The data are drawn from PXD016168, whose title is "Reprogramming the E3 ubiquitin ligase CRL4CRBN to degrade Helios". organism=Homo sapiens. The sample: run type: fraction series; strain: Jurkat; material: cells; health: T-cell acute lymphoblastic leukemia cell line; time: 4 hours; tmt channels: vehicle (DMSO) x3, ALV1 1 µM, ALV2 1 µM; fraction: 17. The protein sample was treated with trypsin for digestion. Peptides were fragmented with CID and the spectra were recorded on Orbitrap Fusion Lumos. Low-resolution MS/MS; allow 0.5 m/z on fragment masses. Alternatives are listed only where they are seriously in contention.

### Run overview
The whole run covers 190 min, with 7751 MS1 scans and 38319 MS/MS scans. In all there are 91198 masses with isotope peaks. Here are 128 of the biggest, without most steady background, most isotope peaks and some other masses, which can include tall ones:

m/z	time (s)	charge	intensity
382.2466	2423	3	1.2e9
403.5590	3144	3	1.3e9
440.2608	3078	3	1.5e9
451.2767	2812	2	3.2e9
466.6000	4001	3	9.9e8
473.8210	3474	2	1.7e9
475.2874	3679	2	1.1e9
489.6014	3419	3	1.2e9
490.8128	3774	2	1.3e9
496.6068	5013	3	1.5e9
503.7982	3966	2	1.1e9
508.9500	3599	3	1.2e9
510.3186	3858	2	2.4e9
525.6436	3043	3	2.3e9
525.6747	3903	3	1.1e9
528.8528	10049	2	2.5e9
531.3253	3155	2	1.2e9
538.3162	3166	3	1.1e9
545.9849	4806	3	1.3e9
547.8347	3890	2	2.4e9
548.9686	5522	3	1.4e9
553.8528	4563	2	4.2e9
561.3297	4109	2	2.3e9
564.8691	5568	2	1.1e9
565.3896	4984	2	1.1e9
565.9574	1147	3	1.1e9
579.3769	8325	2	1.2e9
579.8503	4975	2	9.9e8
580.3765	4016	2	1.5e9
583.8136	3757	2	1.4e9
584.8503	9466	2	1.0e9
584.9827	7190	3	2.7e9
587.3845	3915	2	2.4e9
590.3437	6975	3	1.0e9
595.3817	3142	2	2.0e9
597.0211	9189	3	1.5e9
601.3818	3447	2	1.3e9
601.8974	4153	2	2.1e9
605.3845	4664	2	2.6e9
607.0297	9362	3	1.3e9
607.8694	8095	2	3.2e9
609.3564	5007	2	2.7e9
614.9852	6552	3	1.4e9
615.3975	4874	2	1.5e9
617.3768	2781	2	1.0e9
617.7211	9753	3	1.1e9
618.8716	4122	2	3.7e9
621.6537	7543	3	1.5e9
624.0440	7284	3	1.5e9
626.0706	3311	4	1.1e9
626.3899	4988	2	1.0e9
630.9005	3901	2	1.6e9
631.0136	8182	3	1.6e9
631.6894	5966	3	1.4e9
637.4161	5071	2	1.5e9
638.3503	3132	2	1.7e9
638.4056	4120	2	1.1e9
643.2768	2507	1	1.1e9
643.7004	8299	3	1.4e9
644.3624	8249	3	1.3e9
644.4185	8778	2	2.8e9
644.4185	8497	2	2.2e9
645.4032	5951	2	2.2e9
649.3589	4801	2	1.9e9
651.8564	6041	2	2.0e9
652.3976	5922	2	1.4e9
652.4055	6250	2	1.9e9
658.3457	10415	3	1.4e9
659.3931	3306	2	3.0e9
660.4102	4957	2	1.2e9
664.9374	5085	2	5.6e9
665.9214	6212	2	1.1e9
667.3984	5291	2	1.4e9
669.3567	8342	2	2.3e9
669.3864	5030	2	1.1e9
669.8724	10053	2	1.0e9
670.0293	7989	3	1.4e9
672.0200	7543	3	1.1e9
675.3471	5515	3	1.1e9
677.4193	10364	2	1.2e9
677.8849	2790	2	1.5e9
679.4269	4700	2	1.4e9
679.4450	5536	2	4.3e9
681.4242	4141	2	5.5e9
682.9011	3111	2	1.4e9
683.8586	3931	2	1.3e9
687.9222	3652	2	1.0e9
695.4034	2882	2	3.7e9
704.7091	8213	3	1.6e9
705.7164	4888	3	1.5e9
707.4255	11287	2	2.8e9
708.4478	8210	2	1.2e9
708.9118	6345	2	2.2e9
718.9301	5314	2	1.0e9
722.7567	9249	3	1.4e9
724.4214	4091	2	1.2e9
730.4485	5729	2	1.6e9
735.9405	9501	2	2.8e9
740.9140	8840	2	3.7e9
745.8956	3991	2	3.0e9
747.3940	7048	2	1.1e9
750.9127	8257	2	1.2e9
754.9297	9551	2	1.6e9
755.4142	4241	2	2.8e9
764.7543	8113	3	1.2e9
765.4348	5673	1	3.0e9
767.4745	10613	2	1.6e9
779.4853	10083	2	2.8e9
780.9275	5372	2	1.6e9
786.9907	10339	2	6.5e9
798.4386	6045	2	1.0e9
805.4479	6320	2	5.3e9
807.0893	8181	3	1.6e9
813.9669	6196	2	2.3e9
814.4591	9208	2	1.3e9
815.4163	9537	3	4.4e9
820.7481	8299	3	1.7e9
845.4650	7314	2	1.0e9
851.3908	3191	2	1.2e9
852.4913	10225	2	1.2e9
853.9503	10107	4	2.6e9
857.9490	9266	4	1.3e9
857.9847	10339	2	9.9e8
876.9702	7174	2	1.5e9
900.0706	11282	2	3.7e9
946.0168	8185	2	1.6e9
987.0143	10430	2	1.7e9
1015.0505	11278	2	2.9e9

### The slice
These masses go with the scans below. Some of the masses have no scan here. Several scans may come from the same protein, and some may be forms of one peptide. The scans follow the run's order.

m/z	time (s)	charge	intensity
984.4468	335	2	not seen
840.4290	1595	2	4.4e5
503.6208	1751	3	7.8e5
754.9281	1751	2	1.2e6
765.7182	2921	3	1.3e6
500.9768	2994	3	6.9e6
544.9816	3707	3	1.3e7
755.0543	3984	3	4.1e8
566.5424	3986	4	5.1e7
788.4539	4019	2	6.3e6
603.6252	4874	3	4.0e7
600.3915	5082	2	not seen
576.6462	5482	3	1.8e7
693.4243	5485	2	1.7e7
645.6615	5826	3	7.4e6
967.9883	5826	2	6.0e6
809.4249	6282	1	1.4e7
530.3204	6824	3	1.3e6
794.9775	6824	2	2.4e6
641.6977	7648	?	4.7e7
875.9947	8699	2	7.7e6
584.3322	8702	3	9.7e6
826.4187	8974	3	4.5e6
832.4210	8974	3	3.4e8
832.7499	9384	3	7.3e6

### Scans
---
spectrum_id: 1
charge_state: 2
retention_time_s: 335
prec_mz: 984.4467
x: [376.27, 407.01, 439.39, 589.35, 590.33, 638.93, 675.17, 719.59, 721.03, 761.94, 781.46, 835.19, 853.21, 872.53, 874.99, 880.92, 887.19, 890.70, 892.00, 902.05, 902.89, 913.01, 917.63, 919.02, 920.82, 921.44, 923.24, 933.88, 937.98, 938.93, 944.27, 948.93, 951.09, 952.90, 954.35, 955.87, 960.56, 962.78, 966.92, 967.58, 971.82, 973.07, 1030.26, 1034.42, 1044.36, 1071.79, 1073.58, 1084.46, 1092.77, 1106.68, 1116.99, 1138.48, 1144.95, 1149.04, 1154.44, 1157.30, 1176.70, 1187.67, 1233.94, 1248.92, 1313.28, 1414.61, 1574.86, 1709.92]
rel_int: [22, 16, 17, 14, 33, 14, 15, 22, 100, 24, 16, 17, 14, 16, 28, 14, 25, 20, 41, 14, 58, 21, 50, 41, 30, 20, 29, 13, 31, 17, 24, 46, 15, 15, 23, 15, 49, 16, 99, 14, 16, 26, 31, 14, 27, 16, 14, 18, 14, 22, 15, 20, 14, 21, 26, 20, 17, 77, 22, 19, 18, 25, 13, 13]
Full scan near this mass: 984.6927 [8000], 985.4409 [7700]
Fragment matches: nothing assigned
Proposed sequence: unassigned

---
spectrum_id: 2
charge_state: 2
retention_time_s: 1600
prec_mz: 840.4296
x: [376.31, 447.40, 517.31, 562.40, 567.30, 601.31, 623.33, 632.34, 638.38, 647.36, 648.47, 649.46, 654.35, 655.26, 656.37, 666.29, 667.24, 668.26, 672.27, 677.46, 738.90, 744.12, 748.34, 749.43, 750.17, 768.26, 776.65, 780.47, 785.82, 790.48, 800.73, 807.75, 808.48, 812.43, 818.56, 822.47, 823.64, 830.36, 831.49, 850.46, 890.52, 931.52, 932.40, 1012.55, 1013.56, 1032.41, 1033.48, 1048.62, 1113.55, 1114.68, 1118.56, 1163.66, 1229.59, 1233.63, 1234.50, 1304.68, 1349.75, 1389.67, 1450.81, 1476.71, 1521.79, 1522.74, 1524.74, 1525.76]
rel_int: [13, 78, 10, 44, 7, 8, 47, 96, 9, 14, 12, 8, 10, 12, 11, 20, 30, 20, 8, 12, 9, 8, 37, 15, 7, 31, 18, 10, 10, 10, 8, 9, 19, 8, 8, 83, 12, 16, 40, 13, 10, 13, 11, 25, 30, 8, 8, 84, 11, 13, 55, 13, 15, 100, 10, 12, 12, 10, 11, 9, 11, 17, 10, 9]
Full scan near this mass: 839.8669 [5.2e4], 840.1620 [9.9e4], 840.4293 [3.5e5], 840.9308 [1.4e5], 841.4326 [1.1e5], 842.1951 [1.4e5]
Fragment matches:
y1+ +K(tmt)	376.31
y2+ +A	447.40
y3+ +D	562.40
y4+ +D	677.46
y5+ +L	790.48
y8+ +GSN	1048.62
y9+ +D	1163.66
y11+ +GE	1349.75
b3+ +(tmt)-TGE	517.31
b4+ +D	632.34
b7+ +GSN	890.52
b9+ +LD	1118.56
b10+ +D	1233.63
b11+ +A	1304.68
prec-H2O++	831.49
b10+ isotope	1234.50
Proposed sequence: (tmt)-TGEDGSNLDDAK(tmt)
Confidence in the match: firm

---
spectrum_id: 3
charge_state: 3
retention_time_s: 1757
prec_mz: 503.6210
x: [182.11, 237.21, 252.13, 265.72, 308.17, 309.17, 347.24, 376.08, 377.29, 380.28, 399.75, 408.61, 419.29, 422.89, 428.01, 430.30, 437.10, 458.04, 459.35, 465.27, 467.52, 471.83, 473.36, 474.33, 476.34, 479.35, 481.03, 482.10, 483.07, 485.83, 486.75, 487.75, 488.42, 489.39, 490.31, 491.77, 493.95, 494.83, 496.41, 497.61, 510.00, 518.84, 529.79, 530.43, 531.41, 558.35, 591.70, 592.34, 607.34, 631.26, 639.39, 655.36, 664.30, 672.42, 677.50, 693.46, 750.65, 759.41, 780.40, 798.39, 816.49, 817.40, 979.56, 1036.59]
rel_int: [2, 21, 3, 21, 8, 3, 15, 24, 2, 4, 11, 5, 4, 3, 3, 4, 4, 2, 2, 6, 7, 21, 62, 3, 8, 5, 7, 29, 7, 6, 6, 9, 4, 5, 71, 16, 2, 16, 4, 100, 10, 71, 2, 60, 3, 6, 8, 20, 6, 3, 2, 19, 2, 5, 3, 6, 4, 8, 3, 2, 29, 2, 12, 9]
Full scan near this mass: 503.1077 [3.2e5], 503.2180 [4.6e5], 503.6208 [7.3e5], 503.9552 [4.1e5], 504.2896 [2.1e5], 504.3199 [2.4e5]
Fragment matches:
y2+ +PK(tmt)	473.36
y2++	237.21
y3+ +G	530.43
y3++	265.72
y4+ +Y	693.46
y4++	347.24
y5++ +G	376.08
y6++ +S	419.29
y7++ +N	476.34
b2+ +(tmt)-TV	430.30
b3+ +Q	558.35
b4+ +N	672.42
b5+ +S	759.41
b5++	380.28
b6+ +G	816.49
b7+ +Y	979.56
b7++	490.31
b8+ +G	1036.59
b8++	518.84
b4-NH3+	655.36
b6-H2O+	798.39
b6-H2O++	399.75
b8-H2O++	510.00
prec-H2O+++	497.61
y2+ isotope	474.33
b6+ isotope	817.40
Proposed sequence: (tmt)-TVQNSGYGPK(tmt)
Confidence in the match: firm

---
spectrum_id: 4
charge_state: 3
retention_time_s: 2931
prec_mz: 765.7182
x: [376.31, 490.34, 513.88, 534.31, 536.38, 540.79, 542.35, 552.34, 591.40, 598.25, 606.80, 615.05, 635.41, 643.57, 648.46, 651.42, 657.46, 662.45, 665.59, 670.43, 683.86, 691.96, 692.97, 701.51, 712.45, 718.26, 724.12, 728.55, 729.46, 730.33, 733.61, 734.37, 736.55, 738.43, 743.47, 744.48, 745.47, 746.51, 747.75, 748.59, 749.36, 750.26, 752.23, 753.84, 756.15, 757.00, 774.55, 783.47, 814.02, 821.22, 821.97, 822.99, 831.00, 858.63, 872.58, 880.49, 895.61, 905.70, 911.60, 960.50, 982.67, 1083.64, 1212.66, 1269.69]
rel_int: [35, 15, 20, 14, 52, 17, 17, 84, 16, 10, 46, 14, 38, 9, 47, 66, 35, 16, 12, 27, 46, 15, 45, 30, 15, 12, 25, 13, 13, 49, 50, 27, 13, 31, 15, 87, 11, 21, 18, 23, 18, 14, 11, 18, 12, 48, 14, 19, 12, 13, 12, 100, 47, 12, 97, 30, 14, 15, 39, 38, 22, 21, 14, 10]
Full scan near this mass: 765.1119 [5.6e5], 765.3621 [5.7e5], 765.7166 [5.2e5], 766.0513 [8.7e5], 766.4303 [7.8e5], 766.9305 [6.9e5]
Fragment matches:
y1+ +K(tmt)	376.31
y2+ +C(cam)	536.38
y3+ +V	635.41
y4+ +L	748.59
y5+ +M(diox)	911.60
y6+ +A	982.67
y7+ +T	1083.64
y9+ +GE	1269.69
y11++ +NE	757.00
b4+	670.43
b5+ +I	783.47
b7++ +NE	513.88
b10++ +GET	657.46
b11++ +A	692.97
b12++ +M(diox)	774.55
b13++ +L	831.00
b14++ +V	880.49
b15++ +C(cam)	960.50
b10-H2O++	648.46
b11-H2O++	683.86
b8++ or y7++	542.35
b9++ or y8++	606.80
y8+ or b9+	1212.66
Proposed sequence: (tmt)-SSEHINEGETAM(diox)LVC(cam)K(tmt)
Confidence in the match: good

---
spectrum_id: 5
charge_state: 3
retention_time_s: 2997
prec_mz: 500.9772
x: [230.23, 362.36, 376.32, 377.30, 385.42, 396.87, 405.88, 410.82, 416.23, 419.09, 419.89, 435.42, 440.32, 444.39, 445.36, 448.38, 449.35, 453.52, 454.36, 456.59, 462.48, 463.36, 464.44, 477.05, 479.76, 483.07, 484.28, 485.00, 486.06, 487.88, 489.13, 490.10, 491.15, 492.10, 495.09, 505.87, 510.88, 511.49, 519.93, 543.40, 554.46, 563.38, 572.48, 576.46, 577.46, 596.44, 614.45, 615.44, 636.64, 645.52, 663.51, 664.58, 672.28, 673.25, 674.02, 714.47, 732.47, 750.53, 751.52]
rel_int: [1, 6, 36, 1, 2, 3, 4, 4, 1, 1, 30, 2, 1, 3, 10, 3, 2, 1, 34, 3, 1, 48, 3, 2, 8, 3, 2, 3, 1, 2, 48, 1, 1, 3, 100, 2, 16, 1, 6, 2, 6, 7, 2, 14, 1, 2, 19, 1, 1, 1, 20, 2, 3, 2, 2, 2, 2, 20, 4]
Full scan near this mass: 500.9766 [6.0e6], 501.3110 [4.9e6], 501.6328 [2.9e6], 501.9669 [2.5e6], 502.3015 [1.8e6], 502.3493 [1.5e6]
Fragment matches:
y1+ +K(tmt)	376.32
y2+ +S	463.36
y3+ +L	576.46
y4+ +S	663.51
y5+ +S	750.53
y6++ +H	444.39
y7++ +A	479.76
b4+	614.45
b6++ +HS	419.89
b8++ +SL	519.93
b9++ +S	563.38
y2-H2O+	445.36
b6-H2O++	410.82
b7-H2O++	454.36
b8-H2O++	510.88
prec-H2O+++	495.09
y1+ isotope	377.30
y2+ isotope	464.44
y3+ isotope	577.46
b4+ isotope	615.44
y4+ isotope	664.58
Proposed sequence: (tmt)-LISAHSSLSK(tmt)
Confidence in the match: firm

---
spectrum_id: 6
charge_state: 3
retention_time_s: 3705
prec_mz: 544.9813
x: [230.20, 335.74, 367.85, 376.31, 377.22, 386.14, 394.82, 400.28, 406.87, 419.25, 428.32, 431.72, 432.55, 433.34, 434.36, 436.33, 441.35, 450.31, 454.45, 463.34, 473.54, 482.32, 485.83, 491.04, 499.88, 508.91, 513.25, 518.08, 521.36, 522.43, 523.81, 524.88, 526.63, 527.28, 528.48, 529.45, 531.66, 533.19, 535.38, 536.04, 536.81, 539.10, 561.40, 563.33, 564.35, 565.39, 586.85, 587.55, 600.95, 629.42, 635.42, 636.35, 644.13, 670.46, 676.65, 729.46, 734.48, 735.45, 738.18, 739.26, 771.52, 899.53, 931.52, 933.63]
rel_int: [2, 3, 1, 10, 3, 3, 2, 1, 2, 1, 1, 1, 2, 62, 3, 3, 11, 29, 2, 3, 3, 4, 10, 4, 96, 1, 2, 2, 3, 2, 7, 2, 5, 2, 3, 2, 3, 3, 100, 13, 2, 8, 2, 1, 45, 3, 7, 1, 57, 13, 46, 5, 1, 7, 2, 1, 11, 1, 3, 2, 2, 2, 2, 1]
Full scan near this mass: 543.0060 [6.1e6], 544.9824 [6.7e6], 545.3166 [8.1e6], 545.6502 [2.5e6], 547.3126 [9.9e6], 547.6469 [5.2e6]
Fragment matches:
y1+ +K(tmt)	376.31
y2+ +G	433.34
y3+ +M	564.35
y4+ +A	635.42
y5+ +V	734.48
y7++ +TQ	482.32
b4+	670.46
b4++	335.74
b5+ +T	771.52
b6+ +Q	899.53
b6++	450.31
b7++ +V	499.88
b8++ +A	535.38
b9++ +M	600.95
b10++ +G	629.42
b6-H2O++	441.35
y2+ isotope	434.36
y3+ isotope	565.39
y4+ isotope	636.35
y5+ isotope	735.45
Proposed sequence: (tmt)-GHFVTQVAMGK(tmt)
Confidence in the match: firm

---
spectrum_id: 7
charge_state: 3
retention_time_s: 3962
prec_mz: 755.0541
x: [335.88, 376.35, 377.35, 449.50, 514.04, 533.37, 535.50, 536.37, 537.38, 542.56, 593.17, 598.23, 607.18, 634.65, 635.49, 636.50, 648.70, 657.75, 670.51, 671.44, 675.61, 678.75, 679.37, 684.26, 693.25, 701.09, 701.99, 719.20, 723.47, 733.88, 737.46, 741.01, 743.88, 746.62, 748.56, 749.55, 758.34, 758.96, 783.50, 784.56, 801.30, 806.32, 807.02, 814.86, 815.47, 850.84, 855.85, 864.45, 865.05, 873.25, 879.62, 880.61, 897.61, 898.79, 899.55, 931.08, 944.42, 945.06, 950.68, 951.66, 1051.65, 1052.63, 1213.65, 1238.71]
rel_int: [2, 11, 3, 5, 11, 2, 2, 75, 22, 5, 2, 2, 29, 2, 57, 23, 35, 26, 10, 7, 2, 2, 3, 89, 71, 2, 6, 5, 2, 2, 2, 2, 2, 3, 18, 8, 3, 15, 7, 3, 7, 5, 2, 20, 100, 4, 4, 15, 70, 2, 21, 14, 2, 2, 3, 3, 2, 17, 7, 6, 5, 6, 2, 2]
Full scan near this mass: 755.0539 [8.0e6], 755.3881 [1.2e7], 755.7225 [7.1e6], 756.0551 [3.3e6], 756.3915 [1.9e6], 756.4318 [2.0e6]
Against scan 4, the neutral mass is about 31.99 Da lighter. Recurring here: that scan's b5+, b7++, b10++, b11++, y1+, y2+, y3+ and y4+. Moved by the same mass, divided by the ion's charge: that scan's b13++ to 814.86, b14++ to 864.45, y5+ to 879.62, y6+ to 950.68, y7+ to 1051.65.
Fragment matches:
y1+ +K(tmt)	376.35
y2+ +C(cam)	536.37
y3+ +V	635.49
y4+ +L	748.56
y5+ +M	879.62
y6+ +A	950.68
y7+ +T	1051.65
y10++ +EGE	684.26
b3+ +(tmt)-SSE	533.37
b4+ +H	670.51
b5+ +I	783.50
b6+ +N	897.61
b6++	449.50
b7++ +E	514.04
b8++ +G	542.56
b9++ +E	607.18
b10++ +T	657.75
b11++ +A	693.25
b13++ +ML	814.86
b14++ +V	864.45
y1+ isotope	377.35
y2+ isotope	537.38
y3+ isotope	636.50
y4+ isotope	749.55
b5+ isotope	784.56
y5+ isotope	880.61
Proposed sequence: (tmt)-SSEHINEGETAMLVC(cam)K(tmt)
Confidence in the match: firm

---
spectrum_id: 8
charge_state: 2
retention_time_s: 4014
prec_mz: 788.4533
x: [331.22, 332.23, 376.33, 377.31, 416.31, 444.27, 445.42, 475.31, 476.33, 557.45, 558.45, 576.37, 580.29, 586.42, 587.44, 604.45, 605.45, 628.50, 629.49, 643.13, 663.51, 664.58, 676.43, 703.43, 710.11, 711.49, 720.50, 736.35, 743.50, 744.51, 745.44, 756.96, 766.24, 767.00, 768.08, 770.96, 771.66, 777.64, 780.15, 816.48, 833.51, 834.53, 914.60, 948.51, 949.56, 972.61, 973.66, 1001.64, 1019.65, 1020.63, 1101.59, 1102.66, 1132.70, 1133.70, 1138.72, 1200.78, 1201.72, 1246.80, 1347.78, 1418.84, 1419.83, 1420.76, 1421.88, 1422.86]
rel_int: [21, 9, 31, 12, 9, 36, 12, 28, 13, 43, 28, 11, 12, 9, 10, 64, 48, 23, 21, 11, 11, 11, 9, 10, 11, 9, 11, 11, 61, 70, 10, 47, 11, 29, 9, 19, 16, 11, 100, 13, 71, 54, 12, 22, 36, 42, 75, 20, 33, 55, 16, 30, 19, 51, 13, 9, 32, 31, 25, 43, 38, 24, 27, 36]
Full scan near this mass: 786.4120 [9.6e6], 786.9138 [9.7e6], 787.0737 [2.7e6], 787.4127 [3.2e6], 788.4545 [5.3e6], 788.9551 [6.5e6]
Fragment matches:
y1+ +K(tmt)	376.33
y2+ +V	475.31
y3+ +E	604.45
y5+ +ND	833.51
y6+ +D	948.51
y7+ +A	1019.65
y8+ +L	1132.70
b1+ +(tmt)-T	331.22
b2+ +I	444.27
b3+ +L	557.45
b4+ +A	628.50
b5+ +D	743.50
b7+ +ND	972.61
b8+ +E	1101.59
b9+ +V	1200.78
y3-H2O+	586.42
y3-NH3+	587.44
y5-NH3+	816.48
a2+	416.31
b2+ isotope	445.42
Proposed sequence: (tmt)-TILADNDEVK(tmt)
Confidence in the match: firm

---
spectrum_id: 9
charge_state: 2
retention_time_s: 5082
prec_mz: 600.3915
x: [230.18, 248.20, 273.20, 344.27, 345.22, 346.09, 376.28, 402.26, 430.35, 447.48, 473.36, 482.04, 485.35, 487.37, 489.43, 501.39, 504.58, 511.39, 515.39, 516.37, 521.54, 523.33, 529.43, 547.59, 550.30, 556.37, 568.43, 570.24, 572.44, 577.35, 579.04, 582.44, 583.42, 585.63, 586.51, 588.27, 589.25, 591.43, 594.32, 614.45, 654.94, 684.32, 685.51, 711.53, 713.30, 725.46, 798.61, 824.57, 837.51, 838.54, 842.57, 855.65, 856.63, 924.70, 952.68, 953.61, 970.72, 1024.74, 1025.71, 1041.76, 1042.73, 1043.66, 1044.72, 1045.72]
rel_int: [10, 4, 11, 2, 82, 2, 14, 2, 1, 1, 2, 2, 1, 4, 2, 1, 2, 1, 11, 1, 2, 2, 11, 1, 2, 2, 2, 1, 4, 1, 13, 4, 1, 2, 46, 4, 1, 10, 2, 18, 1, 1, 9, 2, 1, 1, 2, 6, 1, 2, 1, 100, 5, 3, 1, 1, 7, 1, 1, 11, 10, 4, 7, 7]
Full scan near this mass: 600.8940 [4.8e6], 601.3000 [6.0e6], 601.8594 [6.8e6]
Fragment matches:
y1+ +K(tmt)	376.28
y3+ +PV	572.44
y4+ +L	685.51
y5+ +L	798.61
y6+ +G	855.65
b1+ +(tmt)-D	345.22
b3+ +GL	515.39
b6+ +LPV	824.57
a3+	487.37
prec-H2O++	591.43
b3+ isotope	516.37
y6+ isotope	856.63
Proposed sequence: (tmt)-DGLLPVK(tmt)
Confidence in the match: fair

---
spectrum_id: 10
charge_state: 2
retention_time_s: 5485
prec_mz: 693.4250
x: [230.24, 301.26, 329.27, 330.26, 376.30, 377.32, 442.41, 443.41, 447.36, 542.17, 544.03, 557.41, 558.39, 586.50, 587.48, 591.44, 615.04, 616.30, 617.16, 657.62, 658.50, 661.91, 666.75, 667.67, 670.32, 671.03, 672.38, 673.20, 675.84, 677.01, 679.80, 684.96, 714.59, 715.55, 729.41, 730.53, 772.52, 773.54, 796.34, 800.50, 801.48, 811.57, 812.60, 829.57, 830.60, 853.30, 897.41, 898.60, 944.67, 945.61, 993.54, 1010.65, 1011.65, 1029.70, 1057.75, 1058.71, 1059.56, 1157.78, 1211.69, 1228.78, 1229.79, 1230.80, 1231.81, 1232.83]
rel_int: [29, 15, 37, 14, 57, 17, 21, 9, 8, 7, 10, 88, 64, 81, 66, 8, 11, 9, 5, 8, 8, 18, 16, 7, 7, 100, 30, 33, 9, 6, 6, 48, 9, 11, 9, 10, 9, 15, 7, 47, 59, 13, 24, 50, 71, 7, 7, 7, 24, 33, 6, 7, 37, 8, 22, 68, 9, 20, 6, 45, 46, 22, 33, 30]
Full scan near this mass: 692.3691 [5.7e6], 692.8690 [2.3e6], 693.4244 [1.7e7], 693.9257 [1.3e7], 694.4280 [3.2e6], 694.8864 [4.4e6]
Fragment matches:
y1+ +K(tmt)	376.30
y3+ +PI	586.50
y4+ +A	657.62
y5+ +G	714.59
y6+ +S(fo)	829.57
y7+ +D	944.67
y8+ +L	1057.75
b1+ +(tmt)-V	329.27
b2+ +L	442.41
b3+ +D	557.41
b4+ +S(fo)	672.38
b5+ +G	729.41
b6+ +A	800.50
b7+ +P	897.41
b8+ +I	1010.65
y6-H2O+	811.57
y6-NH3+	812.60
a1+	301.26
a6+	772.52
y1+ isotope	377.32
Proposed sequence: (tmt)-VLDS(fo)GAPIK(tmt)
Confidence in the match: good

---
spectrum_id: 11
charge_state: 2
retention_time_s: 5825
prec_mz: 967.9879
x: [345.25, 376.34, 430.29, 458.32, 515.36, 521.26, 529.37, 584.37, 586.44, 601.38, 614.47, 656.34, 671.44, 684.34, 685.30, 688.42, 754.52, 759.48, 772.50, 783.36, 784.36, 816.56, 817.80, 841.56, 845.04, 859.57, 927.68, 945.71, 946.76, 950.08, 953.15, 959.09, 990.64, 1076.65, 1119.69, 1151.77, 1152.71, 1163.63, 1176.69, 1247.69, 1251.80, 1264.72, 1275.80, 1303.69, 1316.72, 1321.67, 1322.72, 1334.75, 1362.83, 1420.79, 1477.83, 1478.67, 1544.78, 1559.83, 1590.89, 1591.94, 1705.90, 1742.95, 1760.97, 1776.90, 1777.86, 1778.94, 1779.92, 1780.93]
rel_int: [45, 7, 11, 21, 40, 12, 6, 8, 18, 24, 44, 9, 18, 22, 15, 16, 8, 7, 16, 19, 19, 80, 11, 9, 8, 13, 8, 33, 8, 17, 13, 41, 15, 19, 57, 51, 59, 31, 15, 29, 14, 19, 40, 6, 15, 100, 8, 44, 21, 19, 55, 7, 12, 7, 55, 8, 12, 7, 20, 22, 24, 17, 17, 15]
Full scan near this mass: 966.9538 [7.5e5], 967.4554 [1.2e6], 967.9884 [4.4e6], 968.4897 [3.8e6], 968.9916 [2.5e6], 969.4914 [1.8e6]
Fragment matches:
y5+	601.38
y6+ +S	688.42
y7+ +A	759.48
y8+ +G	816.56
y9+ +E	945.71
y10+ +M	1076.65
y11+ +S	1163.63
y12+ +T	1264.72
y13+ +G	1321.67
y14+ +V	1420.79
y15+ +G	1477.83
y16+ +L	1590.89
b1+ +(tmt)-D	345.25
b2+ +L	458.32
b3+ +G	515.36
b4+ +V	614.47
b5+ +G	671.44
b6+ +T	772.50
b7+ +S	859.57
b8+ +M	990.64
b9+ +E	1119.69
b10+ +G	1176.69
b11+ +A	1247.69
b12+ +S	1334.75
b14+ +PL	1544.78
b16+ +SE	1760.97
y5-NH3+	584.37
y9-H2O+	927.68
y13-H2O+	1303.69
b6-H2O+	754.52
b7-H2O+	841.56
b12-H2O+	1316.72
b16-H2O+	1742.95
a2+	430.29
a4+	586.44
prec-H2O++	959.09
y9+ isotope	946.76
y13+ isotope	1322.72
y15+ isotope	1478.67
y16+ isotope	1591.94
Proposed sequence: (tmt)-DLGVGTSMEGASPLSER
Confidence in the match: firm

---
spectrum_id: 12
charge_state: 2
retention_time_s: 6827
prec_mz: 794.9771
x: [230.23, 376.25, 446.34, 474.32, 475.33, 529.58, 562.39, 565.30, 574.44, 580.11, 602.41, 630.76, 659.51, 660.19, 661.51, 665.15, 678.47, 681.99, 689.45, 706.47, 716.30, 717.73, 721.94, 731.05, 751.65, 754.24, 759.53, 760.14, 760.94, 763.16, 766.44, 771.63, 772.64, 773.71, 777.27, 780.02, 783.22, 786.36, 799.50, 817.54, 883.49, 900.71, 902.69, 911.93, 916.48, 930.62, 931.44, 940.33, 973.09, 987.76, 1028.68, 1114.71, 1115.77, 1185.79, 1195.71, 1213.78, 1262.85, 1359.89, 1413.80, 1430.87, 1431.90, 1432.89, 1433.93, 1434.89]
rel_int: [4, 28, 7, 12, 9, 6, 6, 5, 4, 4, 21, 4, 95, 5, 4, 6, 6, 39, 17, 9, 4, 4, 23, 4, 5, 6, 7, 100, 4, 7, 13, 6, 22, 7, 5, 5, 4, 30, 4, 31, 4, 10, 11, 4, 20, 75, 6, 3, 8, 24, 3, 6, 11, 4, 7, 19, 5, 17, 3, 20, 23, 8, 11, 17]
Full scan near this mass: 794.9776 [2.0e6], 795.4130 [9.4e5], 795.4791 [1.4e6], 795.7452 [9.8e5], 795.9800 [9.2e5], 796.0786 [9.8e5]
Fragment matches:
y1+ +K(tmt)	376.25
y3+ +SV	562.39
y4+ +P	659.51
y5+ +L	772.64
y6+ +Q	900.71
y7+ +S	987.76
y8+ +Q	1115.77
y9+ +F	1262.85
b2+ +(tmt)-PF	474.32
b3+ +Q	602.41
b4+ +S	689.45
b5+ +Q	817.54
b6+ +L	930.62
b8+ +PS	1114.71
b9+ +V	1213.78
b5-H2O+	799.50
b9-H2O+	1195.71
a2+	446.34
a3+	574.44
a4+	661.51
a6+	902.69
a9+	1185.79
prec-H2O++	786.36
y5+ isotope	773.71
b6+ isotope	931.44
Proposed sequence: (tmt)-PFQSQLPSVK(tmt)
Confidence in the match: firm

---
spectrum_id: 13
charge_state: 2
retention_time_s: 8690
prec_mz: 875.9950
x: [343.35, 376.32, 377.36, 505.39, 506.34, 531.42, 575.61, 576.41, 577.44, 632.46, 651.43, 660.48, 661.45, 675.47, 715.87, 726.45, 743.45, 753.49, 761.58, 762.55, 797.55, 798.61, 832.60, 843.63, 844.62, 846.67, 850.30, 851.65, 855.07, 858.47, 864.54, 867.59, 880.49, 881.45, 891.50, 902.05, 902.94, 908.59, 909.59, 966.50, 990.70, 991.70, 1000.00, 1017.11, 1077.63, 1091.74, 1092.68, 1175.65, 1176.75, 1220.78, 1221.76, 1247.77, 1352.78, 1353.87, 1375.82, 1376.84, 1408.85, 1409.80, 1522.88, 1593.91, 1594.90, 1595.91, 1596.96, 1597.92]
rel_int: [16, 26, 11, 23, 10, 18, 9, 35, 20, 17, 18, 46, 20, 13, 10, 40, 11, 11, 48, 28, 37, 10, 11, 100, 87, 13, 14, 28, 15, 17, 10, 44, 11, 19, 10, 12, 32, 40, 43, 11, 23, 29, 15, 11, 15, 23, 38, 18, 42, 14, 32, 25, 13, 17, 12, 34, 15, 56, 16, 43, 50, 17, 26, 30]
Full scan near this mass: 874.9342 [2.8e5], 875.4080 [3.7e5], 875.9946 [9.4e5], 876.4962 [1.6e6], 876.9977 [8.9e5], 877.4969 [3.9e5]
Fragment matches:
y1+ +K(tmt)	376.32
y2+ +E	505.39
y3+ +A	576.41
y4+ +V	675.47
y6+ +PA	843.63
y7+ +F	990.70
y8+ +T	1091.74
y9+ +E	1220.78
y11+ +GM	1408.85
b1+ +(tmt)-I	343.35
b3+ +GM	531.42
b4+ +E	660.48
b5+ +T	761.58
b6+ +F	908.59
b9+ +PAV	1175.65
b11+ +AE	1375.82
b5-H2O+	743.45
a4+	632.46
y2+ isotope	506.34
b4+ isotope	661.45
b5+ isotope	762.55
Proposed sequence: (tmt)-IGMETFPAVAEK(tmt)
Confidence in the match: firm

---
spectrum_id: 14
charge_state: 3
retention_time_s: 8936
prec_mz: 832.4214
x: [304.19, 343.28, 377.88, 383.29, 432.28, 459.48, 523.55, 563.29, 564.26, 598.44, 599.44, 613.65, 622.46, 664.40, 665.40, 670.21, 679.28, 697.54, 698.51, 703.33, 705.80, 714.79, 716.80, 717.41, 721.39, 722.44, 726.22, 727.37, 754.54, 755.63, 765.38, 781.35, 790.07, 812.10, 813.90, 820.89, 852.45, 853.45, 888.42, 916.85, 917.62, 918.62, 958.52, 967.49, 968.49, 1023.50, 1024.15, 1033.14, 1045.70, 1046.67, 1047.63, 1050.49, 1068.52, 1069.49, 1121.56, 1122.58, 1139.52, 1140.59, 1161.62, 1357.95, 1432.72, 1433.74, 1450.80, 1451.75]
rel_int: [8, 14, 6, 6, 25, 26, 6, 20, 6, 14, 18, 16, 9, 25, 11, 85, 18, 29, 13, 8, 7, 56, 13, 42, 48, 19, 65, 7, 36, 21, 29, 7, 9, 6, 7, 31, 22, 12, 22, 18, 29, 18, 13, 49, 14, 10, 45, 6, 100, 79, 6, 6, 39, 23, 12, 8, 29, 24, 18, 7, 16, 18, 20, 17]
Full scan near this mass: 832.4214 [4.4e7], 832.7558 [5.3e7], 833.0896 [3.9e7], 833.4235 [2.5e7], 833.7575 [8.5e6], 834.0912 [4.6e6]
Fragment matches:
y2+ +ER	304.19
y3+ +Q	432.28
y4+ +M	563.29
y5+ +T	664.40
y6+ +G	721.39
y7+ +M	852.45
y8+ +D	967.49
y9+ +T	1068.52
y10+ +A	1139.52
y13+ +PTL	1450.80
y13++	726.22
y14++ +Q	790.07
b1+ +(tmt)-I	343.28
b4+ +PSA	598.44
b5+ +V	697.54
b6+ +G	754.54
b6++	377.88
b7+ +Y	917.62
b7++	459.48
b8+ +Q	1045.70
b8++	523.55
b10++ +PT	622.46
b11++ +L	679.28
b12++ +A	714.79
b13++ +T	765.38
b15++ +DM	888.42
b16++ +G	916.85
y6-H2O+	703.33
y9-H2O+	1050.49
y10-H2O+	1121.56
y13-H2O+	1432.72
y13-NH3+	1433.74
b10-H2O++	613.65
b11-H2O++	670.21
y4+ isotope	564.26
y5+ isotope	665.40
b5+ isotope	698.51
y6+ isotope	722.44
b6+ isotope	755.63
y7+ isotope	853.45
b7+ isotope	918.62
y8+ isotope	968.49
b8+ isotope	1046.67
y9+ isotope	1069.49
y10-H2O+ isotope	1122.58
y10+ isotope	1140.59
y13+ isotope	1451.75
Proposed sequence: (tmt)-IPSAVGYQPTLATDMGTMQER
Confidence in the match: firm

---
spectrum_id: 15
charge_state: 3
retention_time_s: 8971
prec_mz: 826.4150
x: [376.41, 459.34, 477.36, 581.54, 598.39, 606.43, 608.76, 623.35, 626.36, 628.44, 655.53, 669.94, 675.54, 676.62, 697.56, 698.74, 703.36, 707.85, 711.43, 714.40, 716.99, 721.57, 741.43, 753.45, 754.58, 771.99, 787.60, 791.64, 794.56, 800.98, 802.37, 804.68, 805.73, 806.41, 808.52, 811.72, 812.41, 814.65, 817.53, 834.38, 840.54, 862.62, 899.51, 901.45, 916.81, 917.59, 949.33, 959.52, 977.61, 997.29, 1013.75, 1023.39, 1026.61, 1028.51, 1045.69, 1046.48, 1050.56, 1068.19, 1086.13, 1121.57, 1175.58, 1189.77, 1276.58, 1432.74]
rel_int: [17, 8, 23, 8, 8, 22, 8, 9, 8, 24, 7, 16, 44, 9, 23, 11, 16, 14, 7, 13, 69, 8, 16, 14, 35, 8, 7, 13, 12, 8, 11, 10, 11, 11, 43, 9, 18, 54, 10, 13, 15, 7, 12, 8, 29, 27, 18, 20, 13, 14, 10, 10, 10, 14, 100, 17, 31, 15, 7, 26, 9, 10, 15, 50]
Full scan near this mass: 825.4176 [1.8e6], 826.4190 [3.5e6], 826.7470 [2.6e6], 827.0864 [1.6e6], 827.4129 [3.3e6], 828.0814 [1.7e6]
Fragment matches: nothing assigned
Proposed sequence: not identified

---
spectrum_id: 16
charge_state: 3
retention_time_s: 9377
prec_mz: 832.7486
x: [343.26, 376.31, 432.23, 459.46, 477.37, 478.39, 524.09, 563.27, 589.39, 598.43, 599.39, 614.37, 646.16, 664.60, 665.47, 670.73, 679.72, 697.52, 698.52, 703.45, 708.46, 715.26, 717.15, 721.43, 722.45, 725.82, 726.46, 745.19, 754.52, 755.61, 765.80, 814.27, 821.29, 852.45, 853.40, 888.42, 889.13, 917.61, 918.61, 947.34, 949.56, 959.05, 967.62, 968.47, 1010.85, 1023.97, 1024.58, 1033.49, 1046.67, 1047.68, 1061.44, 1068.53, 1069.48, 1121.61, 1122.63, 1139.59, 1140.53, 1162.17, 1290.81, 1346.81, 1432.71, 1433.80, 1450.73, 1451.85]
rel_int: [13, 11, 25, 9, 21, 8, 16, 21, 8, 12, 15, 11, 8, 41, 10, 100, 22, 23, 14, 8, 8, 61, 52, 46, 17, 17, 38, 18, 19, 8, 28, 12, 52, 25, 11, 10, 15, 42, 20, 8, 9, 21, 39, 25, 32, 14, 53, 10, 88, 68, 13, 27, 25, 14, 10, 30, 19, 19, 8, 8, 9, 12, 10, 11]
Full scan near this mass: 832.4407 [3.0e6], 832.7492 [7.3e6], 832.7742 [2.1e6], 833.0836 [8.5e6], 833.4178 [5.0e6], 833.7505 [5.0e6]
Relative to scan 14, this peptide measures about 0.98 Da heavier. The peaks in common include that scan's y3+, y4+, y6+, y7+, y9+, y10+, y13+ and y13++.
Fragment matches:
y3+ +QER	432.23
y4+ +M	563.27
y6+ +GT	721.43
y7+ +M	852.45
y9+ +TD	1068.53
y10+ +A	1139.59
y13+ +PTL	1450.73
y13++	725.82
b1+ +(tmt)-I	343.26
b4+ +PSA	598.43
b5+ +V	697.52
b6+ +G	754.52
b7+ +Y	917.61
b7++	459.46
b8+ +Q(deam)	1046.67
b11++ +PTL	679.72
b12++ +A	715.26
b13++ +T	765.80
b15++ +DM	888.42
y6-H2O+	703.45
y13-H2O+	1432.71
b11-H2O++	670.73
b17++ or y8+	967.62
y6+ isotope	722.45
b6+ isotope	755.61
y7+ isotope	853.40
b7+ isotope	918.61
b8+ isotope	1047.68
y10+ isotope	1140.53
y13+ isotope	1451.85
Proposed sequence: (tmt)-IPSAVGYQ(deam)PTLATDMGTMQER
Confidence in the match: good

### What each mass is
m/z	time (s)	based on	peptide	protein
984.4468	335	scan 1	unassigned	-
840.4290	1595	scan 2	(tmt)-TGEDGSNLDDAK(tmt)	FANCE
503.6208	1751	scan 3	(tmt)-TVQNSGYGPK(tmt)	MYCBP2
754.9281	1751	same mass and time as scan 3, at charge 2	(tmt)-TVQNSGYGPK(tmt)	MYCBP2
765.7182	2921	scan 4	(tmt)-SSEHINEGETAM(diox)LVC(cam)K(tmt)	BSG
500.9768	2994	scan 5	(tmt)-LISAHSSLSK(tmt)	MYCBP2
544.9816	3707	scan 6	(tmt)-GHFVTQVAMGK(tmt)	MYCBP2
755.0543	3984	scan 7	(tmt)-SSEHINEGETAMLVC(cam)K(tmt)	BSG
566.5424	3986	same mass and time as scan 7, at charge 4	(tmt)-SSEHINEGETAMLVC(cam)K(tmt)	BSG
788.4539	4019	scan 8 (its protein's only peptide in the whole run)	(tmt)-TILADNDEVK(tmt)	JADE2 (rests on one peptide)
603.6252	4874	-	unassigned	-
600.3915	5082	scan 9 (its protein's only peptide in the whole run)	(tmt)-DGLLPVK(tmt) (uncertain)	ZNF394, if the peptide is right (rests on one peptide)
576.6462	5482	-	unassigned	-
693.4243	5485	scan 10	(tmt)-VLDS(fo)GAPIK(tmt)	ATP5F1B
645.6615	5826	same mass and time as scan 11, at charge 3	(tmt)-DLGVGTSMEGASPLSER	FANCE
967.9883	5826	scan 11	(tmt)-DLGVGTSMEGASPLSER	FANCE
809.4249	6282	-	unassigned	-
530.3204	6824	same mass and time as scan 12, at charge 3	(tmt)-PFQSQLPSVK(tmt)	MYCBP2
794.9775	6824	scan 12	(tmt)-PFQSQLPSVK(tmt)	MYCBP2
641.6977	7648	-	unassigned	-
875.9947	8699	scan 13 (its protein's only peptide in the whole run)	(tmt)-IGMETFPAVAEK(tmt)	SMG6 (rests on one peptide)
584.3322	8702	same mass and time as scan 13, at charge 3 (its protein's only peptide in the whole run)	(tmt)-IGMETFPAVAEK(tmt)	SMG6 (rests on one peptide)
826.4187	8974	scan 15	unassigned	-
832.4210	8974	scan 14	(tmt)-IPSAVGYQPTLATDMGTMQER	ATP5F1B
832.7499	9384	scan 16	(tmt)-IPSAVGYQ(deam)PTLATDMGTMQER	ATP5F1B

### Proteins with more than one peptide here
- Scans 2 and 11: 2 peptides of Fanconi anemia group E protein (FANCE, Q9HB96). These scans cover residues 143-159 and 261-272 of its 536 residues.
- Scans 3, 5, 6 and 12: 4 peptides of E3 ubiquitin-protein ligase MYCBP2 (MYCBP2, O75592). These scans cover residues 680-690, 2073-2082, 3370-3379 and 3525-3534 of its 4678 residues.
- Scans 10, 14 and 16: 2 peptides of ATP synthase F(1) complex subunit beta, mitochondrial (ATP5F1B, P06576). These scans cover residues 125-133 and 325-345 of its 529 residues.